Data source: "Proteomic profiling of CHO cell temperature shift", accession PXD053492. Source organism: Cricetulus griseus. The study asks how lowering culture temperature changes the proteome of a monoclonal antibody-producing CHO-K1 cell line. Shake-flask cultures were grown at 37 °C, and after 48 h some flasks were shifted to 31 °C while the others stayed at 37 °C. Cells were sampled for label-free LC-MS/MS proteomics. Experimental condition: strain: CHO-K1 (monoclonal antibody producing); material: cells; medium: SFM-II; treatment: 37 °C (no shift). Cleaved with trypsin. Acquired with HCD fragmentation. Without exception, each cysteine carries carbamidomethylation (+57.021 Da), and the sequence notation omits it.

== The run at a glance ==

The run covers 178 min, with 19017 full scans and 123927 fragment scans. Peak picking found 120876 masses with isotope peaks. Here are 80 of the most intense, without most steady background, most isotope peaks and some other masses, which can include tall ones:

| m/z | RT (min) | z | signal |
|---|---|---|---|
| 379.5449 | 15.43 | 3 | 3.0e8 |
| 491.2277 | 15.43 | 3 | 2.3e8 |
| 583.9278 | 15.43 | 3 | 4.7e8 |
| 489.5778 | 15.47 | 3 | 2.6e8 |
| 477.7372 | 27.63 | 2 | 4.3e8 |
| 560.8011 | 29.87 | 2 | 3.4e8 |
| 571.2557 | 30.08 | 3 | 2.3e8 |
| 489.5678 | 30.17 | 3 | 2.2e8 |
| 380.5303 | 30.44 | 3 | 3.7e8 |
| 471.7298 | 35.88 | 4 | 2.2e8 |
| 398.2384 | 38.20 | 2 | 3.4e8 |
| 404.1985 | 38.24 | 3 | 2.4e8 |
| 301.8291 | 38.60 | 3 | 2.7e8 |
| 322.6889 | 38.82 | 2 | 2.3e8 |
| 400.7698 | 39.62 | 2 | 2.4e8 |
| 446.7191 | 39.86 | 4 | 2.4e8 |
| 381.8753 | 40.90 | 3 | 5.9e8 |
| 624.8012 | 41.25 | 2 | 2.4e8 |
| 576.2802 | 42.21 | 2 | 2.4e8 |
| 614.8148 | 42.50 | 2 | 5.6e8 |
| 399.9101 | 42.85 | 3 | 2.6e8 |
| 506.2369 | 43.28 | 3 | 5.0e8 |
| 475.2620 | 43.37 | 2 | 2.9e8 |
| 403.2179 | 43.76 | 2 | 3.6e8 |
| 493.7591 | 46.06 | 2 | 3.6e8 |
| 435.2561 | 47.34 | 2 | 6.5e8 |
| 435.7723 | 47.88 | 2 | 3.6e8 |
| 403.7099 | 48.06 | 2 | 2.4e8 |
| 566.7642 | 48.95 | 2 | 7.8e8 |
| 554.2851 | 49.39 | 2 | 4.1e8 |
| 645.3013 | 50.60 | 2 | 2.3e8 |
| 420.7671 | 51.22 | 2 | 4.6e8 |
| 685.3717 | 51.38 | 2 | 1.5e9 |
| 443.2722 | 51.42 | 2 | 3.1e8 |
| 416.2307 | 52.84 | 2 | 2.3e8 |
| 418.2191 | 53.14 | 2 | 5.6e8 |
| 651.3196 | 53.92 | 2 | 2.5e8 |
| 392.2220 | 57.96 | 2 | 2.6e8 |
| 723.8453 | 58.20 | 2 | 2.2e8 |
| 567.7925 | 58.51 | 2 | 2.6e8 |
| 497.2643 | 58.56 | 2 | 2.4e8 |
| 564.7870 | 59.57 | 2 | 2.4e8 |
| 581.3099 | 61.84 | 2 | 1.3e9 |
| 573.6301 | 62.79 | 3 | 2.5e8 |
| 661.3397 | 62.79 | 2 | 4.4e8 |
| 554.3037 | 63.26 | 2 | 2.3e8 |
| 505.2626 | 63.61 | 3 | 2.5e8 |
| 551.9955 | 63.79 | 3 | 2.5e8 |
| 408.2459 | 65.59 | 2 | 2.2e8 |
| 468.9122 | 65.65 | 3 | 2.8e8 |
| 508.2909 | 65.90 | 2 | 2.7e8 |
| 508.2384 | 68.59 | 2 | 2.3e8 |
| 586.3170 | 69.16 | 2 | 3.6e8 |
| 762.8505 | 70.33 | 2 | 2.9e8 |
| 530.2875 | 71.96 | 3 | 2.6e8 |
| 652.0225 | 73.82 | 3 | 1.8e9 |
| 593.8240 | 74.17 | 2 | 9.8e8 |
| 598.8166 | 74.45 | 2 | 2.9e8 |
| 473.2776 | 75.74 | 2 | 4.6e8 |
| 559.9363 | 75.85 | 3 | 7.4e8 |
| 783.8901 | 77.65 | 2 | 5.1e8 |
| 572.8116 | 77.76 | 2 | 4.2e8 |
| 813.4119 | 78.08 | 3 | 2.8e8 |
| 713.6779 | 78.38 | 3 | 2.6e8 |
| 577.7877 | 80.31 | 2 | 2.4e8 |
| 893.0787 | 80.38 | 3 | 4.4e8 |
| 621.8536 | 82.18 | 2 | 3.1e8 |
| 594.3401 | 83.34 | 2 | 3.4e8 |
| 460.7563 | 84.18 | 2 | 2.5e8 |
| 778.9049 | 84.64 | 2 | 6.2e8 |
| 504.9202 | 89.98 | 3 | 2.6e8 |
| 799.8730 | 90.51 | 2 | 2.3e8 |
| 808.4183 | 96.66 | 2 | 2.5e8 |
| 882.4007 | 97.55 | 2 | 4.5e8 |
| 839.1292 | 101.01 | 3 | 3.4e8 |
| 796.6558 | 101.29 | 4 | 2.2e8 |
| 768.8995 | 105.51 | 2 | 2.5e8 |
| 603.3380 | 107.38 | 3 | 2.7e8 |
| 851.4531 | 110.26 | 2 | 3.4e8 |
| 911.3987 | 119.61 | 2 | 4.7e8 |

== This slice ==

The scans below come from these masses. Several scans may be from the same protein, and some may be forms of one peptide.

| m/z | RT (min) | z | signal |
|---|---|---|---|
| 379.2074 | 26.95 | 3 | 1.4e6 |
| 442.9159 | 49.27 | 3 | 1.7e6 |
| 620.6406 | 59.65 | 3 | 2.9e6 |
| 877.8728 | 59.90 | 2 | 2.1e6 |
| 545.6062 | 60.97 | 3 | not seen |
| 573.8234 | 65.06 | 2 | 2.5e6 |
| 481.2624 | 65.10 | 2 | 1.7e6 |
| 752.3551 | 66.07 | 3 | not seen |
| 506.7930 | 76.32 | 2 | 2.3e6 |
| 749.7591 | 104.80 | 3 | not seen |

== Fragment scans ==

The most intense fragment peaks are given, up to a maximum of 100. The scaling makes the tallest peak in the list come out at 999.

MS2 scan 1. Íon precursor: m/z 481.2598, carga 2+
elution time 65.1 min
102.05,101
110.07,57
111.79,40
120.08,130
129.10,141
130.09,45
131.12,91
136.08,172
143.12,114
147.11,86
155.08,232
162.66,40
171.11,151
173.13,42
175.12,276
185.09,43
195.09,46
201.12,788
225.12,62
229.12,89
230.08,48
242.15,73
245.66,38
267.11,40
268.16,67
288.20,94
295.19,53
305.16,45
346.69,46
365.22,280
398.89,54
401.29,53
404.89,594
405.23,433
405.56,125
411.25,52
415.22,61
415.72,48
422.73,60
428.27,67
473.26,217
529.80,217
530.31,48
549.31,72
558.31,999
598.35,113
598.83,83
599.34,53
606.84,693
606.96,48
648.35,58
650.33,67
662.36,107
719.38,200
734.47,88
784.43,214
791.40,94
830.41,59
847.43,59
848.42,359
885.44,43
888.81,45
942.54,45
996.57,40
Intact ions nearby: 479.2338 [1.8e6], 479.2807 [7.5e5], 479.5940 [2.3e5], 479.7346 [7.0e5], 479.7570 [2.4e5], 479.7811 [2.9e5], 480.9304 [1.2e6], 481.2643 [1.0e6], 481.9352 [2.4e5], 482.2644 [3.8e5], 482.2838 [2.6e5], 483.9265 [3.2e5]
Top candidate: LGENM(ox)ILR (good, 90%)
From: Elongation factor Ts, mitochondrial (Tsfm, G3HW62)
Peaks accounted for: E immonium (102.05); a2 (143.12); b2 (171.11); y1 (175.12); y2 (288.20); y3 (401.29); y7-H2O²⁺ (415.72); y4-H2O (530.31); y5 (662.36); y7-CH4SO (784.43); y6 (791.40); y7-H2O (830.41); y7 (848.42)

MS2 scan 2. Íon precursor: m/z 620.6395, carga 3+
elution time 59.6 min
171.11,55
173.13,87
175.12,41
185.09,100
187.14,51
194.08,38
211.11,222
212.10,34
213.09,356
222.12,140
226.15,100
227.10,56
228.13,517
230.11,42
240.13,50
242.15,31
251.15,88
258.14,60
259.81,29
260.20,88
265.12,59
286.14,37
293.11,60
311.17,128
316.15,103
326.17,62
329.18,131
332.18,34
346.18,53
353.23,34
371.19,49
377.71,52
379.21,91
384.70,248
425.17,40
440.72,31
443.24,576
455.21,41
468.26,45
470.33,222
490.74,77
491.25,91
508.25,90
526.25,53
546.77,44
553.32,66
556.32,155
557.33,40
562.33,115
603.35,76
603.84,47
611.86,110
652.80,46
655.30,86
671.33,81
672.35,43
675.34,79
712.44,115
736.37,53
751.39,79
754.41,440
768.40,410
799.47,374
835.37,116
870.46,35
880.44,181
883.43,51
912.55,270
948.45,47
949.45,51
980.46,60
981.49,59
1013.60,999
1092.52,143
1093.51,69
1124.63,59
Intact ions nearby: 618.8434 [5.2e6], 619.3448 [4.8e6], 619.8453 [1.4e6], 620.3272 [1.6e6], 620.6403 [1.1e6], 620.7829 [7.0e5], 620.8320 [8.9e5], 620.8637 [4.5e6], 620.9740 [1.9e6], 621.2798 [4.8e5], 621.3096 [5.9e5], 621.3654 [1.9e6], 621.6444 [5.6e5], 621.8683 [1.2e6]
Top candidate: PKPELDAEPDPDLPGGGR (firm, 99%)
From: Zinc finger protein 593 (Znf593, G3I3E0)
Peaks accounted for: y1 (175.12); internal PGG (212.10); y5²⁺ (222.12); b2 (226.15); internal PDL (326.17); y4 (346.18); y8²⁺ (384.70); internal PDPD (425.17); b8²⁺ (440.72); y5 (443.24); internal PELD (455.21); y10²⁺ (490.74); y10²⁺ M+1 (491.25); internal PELDA (526.25); b10²⁺ (546.77); y6 (556.32); b12²⁺ (652.80); internal PELDAE (655.30); y7 (671.33); b7 (751.39); y8 (768.40); b8 (880.44); y9 (883.43); y10 (980.46); b10 (1092.52)

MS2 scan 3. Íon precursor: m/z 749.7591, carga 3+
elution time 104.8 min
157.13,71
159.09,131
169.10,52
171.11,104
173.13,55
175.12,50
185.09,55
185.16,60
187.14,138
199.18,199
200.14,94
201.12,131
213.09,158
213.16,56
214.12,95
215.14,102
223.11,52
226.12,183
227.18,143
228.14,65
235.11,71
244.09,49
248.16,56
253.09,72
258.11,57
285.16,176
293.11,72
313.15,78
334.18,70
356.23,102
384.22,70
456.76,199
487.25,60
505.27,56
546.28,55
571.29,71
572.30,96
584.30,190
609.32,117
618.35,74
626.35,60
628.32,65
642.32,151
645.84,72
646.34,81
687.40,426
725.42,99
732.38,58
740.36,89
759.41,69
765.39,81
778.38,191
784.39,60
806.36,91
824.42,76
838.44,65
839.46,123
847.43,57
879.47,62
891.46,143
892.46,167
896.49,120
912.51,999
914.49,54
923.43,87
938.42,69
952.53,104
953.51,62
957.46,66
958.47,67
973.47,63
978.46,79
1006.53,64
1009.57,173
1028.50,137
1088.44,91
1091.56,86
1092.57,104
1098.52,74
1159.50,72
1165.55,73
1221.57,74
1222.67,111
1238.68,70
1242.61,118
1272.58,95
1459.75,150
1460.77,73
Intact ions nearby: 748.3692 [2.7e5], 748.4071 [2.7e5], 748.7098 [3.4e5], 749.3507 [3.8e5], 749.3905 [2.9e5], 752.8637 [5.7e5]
Top candidate: VANVPNTSLLVNIPQPTAASLK (good, 90%)
From: MAU2 chromatid cohesion factor homolog (H671_1g1165, A0A061IQY6)
Peaks accounted for: b2 (171.11); y4-NH3²⁺ (201.12); b3 (285.16); internal PNT (313.15); a4 (356.23); b4 (384.22); y9²⁺ (456.76); internal PNTSLL (626.35); y7 (687.40); b8-H2O (765.39); b9 (896.49); y9 (912.51); b10 (1009.57); b12 (1222.67)
Likely interfering peptide: GLDWVKEEAPDILCLQETK (3+, m/z 748.71): y2 (248.16); y5 (618.35); y6 (778.38); y7 (891.46); b9 (1028.50)

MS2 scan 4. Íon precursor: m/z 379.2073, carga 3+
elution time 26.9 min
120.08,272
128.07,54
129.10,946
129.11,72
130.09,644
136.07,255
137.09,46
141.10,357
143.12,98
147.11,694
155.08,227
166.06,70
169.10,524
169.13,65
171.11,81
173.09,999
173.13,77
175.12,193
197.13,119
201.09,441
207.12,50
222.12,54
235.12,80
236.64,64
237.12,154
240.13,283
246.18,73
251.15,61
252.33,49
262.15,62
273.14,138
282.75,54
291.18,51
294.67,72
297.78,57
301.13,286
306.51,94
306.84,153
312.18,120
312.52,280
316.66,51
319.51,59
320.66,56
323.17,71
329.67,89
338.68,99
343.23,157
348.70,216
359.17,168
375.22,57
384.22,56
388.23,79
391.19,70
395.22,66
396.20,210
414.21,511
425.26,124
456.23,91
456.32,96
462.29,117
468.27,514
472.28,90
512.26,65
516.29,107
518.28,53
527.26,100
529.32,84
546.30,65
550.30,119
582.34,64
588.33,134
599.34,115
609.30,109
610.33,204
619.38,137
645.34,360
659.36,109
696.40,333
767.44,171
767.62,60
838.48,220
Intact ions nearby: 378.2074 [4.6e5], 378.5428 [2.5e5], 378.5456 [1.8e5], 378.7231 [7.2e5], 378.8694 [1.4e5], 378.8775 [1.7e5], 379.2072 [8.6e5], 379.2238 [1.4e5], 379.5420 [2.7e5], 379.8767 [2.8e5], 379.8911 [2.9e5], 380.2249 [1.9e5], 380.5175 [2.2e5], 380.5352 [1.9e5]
Top candidate: AEPAAPHTTLK (firm, 99%)
From: MAU2 chromatid cohesion factor homolog (H671_1g1165, A0A061IQY6)
Peaks accounted for: y1-H2O (129.10); y1-NH3 (130.09); y1 (147.11); a2 (173.09); b2 (201.09); internal PAA (240.13); y5-H2O²⁺ (291.18); y9³⁺ (312.52); y3-H2O (343.23); y6²⁺ (348.70); y7-H2O²⁺ (375.22); y7²⁺ (384.22); y4 (462.29); y9²⁺ (468.27); internal PHTTL (550.30); y5 (599.34); y6 (696.40); y7 (767.44); y8 (838.48)

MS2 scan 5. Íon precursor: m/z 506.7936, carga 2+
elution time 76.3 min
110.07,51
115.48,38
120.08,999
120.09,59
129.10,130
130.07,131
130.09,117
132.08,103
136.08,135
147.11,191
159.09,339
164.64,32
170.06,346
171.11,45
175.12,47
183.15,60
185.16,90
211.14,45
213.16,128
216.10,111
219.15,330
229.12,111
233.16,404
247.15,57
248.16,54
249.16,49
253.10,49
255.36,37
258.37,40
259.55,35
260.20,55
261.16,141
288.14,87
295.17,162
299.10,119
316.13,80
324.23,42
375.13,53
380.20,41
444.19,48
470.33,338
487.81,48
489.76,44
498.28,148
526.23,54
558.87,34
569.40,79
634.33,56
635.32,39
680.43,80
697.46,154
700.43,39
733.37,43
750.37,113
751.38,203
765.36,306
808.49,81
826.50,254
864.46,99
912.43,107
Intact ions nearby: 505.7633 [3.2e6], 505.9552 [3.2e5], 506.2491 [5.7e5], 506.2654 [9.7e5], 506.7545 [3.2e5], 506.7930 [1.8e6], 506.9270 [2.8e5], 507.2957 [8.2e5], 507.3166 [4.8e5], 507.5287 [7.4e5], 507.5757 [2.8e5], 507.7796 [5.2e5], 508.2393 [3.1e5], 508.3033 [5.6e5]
Top candidate: WEQVPLIK (firm, 99%)
From: Thymidylate kinase (Dtymk, A0A8C2QBX0)
Peaks accounted for: y1-H2O (129.10); y1-NH3 (130.09); y1 (147.11); W immonium (159.09); y2 (260.20); a2 (288.14); b2 (316.13); internal PLI (324.23); b3 (444.19); y4 (470.33); prec-NH3²⁺ (498.28); b4-NH3 (526.23); y5 (569.40); y6-NH3 (680.43); y6 (697.46); y7-H2O (808.49); y7 (826.50)

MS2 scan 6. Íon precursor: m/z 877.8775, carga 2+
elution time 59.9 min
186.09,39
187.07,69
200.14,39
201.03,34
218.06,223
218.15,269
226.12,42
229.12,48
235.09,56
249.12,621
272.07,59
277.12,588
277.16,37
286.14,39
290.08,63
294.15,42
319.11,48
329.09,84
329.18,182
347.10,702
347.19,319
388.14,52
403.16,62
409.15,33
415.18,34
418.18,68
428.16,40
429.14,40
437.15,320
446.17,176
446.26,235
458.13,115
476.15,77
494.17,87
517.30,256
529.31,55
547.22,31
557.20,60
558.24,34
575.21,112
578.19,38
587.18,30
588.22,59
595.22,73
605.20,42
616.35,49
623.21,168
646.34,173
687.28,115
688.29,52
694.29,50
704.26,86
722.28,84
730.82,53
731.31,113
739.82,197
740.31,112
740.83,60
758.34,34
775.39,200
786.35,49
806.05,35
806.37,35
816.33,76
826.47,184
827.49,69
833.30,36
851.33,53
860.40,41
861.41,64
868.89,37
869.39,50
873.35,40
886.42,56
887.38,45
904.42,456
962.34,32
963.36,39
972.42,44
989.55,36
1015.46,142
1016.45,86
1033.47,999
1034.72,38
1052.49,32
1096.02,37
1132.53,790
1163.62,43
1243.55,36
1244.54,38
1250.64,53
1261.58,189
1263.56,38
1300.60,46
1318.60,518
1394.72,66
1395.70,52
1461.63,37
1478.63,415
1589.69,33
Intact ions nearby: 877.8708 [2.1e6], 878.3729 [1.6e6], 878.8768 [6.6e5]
Top candidate: FECGEVEEEEAVEAK (good, 90%)
From: Elongation factor Ts, mitochondrial (Tsfm, G3HW62)
Peaks accounted for: internal GE (187.07); y2-H2O (200.14); internal CG (218.06); y2 (218.15); internal EV (229.12); a2 (249.12); internal EC-H2O (272.07); b2 (277.12); internal GEV (286.14); internal EC (290.08); internal ECG-H2O (329.09); y3-H2O (329.18); internal ECG (347.10); y3 (347.19); a3 (409.15); internal GEVE (415.18); b3 (437.15); internal CGEV (446.17); y4 (446.26); b4 (494.17); y5 (517.30); a5 (595.22); b5-H2O (605.20); b5 (623.21); y6 (646.34); b6 (722.28); y13-H2O²⁺ (730.82); y13-NH3²⁺ (731.31); y13²⁺ (739.82); y7 (775.39); y8-H2O (886.42); y8 (904.42); y9-H2O (1015.46); y9 (1033.47); y10 (1132.53); y11-H2O (1243.55); y11-NH3 (1244.54); y11 (1261.58); y12 (1318.60); y13 (1478.63)

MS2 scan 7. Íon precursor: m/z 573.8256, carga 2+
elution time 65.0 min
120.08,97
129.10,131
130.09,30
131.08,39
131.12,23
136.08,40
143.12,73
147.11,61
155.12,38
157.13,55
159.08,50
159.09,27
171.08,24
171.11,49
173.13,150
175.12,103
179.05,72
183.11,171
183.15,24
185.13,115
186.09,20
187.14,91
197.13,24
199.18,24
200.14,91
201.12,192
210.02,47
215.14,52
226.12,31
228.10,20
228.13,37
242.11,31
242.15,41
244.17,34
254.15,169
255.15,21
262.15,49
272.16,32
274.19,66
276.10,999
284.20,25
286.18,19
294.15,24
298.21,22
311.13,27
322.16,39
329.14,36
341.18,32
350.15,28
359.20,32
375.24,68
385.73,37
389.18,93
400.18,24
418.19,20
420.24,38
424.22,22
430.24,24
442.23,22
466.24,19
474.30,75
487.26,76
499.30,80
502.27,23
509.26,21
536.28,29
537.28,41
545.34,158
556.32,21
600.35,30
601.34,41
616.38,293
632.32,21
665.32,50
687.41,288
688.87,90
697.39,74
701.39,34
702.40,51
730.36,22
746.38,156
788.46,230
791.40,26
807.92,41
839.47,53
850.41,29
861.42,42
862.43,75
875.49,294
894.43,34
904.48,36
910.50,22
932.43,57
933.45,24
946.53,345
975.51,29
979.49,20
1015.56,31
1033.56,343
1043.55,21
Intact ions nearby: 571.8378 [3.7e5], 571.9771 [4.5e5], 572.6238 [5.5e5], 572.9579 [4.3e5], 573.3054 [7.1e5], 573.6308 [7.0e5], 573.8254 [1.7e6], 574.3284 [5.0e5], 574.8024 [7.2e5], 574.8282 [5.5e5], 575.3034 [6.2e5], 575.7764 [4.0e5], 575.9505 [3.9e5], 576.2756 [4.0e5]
Top candidate: ISASTAAAVLSR (firm, 99%)
From: MAU2 chromatid cohesion factor homolog (H671_1g1165, A0A061IQY6)
Peaks accounted for: internal SA-CO (131.08); internal AV-CO (143.12); internal SA (159.08); internal AV (171.11); a2 (173.13); y1 (175.12); b2-H2O (183.11); b2 (201.12); internal AAV (242.15); a3 (244.17); b3-H2O (254.15); y2 (262.15); b3 (272.16); internal AVL (284.20); b4-H2O (341.18); b4 (359.20); y3 (375.24); y8-H2O²⁺ (385.73); b5-H2O (442.23); y4 (474.30); y5 (545.34); y6 (616.38); y7 (687.41); y8 (788.46); y9 (875.49); y10 (946.53); y11-H2O (1015.56); y11 (1033.56)

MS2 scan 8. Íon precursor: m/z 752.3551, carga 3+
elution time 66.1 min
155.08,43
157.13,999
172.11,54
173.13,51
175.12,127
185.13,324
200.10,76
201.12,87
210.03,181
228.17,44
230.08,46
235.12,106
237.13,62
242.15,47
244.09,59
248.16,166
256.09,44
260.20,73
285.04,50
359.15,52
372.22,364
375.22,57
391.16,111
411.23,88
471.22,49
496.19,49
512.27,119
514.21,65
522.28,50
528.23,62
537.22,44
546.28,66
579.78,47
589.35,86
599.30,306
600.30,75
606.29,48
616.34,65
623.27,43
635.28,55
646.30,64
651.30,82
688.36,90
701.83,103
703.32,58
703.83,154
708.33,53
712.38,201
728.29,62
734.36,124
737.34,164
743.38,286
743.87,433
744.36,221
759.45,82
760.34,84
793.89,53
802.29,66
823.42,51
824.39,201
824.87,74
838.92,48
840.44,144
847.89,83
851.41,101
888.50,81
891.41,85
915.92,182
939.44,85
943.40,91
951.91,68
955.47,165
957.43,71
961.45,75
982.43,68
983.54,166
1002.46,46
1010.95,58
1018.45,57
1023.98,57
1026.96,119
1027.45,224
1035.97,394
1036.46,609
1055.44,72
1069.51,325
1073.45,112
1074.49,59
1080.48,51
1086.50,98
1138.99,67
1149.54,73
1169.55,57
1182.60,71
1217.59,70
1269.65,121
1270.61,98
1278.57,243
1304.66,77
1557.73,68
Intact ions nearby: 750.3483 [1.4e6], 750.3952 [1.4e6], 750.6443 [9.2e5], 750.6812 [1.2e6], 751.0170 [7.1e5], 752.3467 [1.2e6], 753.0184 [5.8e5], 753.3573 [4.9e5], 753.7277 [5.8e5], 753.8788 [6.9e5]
Top candidate: ALGTMSHCQSLNDQLSTYTK (firm, 99%)
From: Elongation factor Ts, mitochondrial (Tsfm, G3HW62)
Peaks accounted for: a2 (157.13); b2 (185.13); b3 (242.15); y2 (248.16); y3 (411.23); internal LNDQ (471.22); y4 (512.27); b10-H2O²⁺ (528.23); b10²⁺ (537.22); y5 (599.30); y6 (712.38); y7-NH3 (823.42); y7 (840.44); y14²⁺ (847.89); y15²⁺ (891.41); y8 (955.47); y18-H2O²⁺ (1026.96); y18-NH3²⁺ (1027.45); y18²⁺ (1035.97); b10-H2O (1055.44); y9 (1069.51); b10 (1073.45); y10 (1182.60); y11 (1269.65); y13 (1557.73)

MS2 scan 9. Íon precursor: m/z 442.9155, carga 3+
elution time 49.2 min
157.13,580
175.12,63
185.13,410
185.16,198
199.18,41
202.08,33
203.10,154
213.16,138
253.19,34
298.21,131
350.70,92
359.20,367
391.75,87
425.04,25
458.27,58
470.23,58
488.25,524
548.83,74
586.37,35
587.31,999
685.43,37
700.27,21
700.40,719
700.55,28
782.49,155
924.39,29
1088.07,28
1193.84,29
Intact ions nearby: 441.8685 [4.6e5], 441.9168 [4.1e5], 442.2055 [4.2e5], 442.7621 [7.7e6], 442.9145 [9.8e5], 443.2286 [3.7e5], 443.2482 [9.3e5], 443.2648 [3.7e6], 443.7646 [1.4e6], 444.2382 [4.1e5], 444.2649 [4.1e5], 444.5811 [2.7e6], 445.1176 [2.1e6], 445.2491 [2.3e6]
Top candidate: TENSLPVKVPSR (firm, 99%)
From: GRB10-interacting GYF protein 2 isoform X1 (Gigyf2, G3I9L4)
Peaks accounted for: y1 (175.12); a2 (203.10); y3 (359.20); y7²⁺ (391.75); y4 (458.27); y10²⁺ (548.83); y5 (586.37); y6 (685.43); y7 (782.49)
Likely interfering peptide: ALIVEPSR (2+, m/z 442.76): b2 (185.13); b3 (298.21); y4 (488.25); y5 (587.31); y6 (700.40)

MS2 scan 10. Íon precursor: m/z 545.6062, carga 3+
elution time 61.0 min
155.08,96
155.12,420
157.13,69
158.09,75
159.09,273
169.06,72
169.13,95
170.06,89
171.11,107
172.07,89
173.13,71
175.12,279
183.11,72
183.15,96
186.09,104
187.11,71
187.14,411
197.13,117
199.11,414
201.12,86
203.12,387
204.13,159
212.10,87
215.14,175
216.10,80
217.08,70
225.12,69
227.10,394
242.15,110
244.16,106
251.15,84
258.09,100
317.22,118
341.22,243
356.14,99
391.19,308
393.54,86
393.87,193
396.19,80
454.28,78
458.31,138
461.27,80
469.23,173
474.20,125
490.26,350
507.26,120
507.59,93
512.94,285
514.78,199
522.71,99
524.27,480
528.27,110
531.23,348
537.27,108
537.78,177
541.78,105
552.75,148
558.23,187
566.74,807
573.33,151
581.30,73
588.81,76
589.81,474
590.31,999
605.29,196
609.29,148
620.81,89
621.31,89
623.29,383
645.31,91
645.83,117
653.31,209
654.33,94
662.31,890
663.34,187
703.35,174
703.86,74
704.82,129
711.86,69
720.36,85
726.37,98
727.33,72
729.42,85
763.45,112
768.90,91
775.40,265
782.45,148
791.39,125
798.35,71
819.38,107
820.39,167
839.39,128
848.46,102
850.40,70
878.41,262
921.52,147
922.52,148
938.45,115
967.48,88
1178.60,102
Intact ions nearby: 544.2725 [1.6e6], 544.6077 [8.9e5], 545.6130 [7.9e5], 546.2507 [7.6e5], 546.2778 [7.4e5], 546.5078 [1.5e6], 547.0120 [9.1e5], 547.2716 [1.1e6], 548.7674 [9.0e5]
Top candidate: VMPEPCTGPAHGLLR (good, 90%)
From: MAU2 chromatid cohesion factor homolog (H671_1g1165, A0A061IQY6)
Peaks accounted for: y1-NH3 (158.09); y1 (175.12); a2 (203.12); y4 (458.31); y9²⁺ (461.27); y11²⁺ (589.81); y12²⁺ (654.33); y7 (763.45); y9 (921.52); y9 M+1 (922.52); y11 (1178.60)
Likely interfering peptide: AEKDEPGAWEETFK (3+, m/z 546.25): y4 (524.27); y5 (653.31); b8 (798.35); y6 (839.39)

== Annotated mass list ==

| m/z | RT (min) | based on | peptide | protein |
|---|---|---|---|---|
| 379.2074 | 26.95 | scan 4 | AEPAAPHTTLK | MAU2 chromatid cohesion factor homolog (A0A061IQY6) |
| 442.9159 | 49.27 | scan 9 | TENSLPVKVPSR | Gigyf2 |
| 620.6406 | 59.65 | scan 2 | PKPELDAEPDPDLPGGGR | Znf593 |
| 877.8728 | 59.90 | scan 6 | FECGEVEEEEAVEAK | Tsfm |
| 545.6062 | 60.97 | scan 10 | VMPEPCTGPAHGLLR | MAU2 chromatid cohesion factor homolog (A0A061IQY6) |
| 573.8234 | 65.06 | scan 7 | ISASTAAAVLSR | MAU2 chromatid cohesion factor homolog (A0A061IQY6) |
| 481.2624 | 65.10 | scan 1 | LGENM(ox)ILR | Tsfm |
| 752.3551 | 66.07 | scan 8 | ALGTMSHCQSLNDQLSTYTK | Tsfm |
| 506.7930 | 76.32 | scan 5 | WEQVPLIK | Dtymk |
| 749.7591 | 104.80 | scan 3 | VANVPNTSLLVNIPQPTAASLK | MAU2 chromatid cohesion factor homolog (A0A061IQY6) |

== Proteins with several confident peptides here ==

- Scans 1, 6 and 8: 3 peptides of Elongation factor Ts, mitochondrial (Tsfm, G3HW62). These scans cover residues 141-160, 192-199 and 312-326 of its 326 residues.
- Scans 3, 4, 7 and 10: 4 peptides of MAU2 chromatid cohesion factor homolog (H671_1g1165, A0A061IQY6). These scans cover residues 502-516, 745-766, 856-867 and 942-952 of its 1085 residues.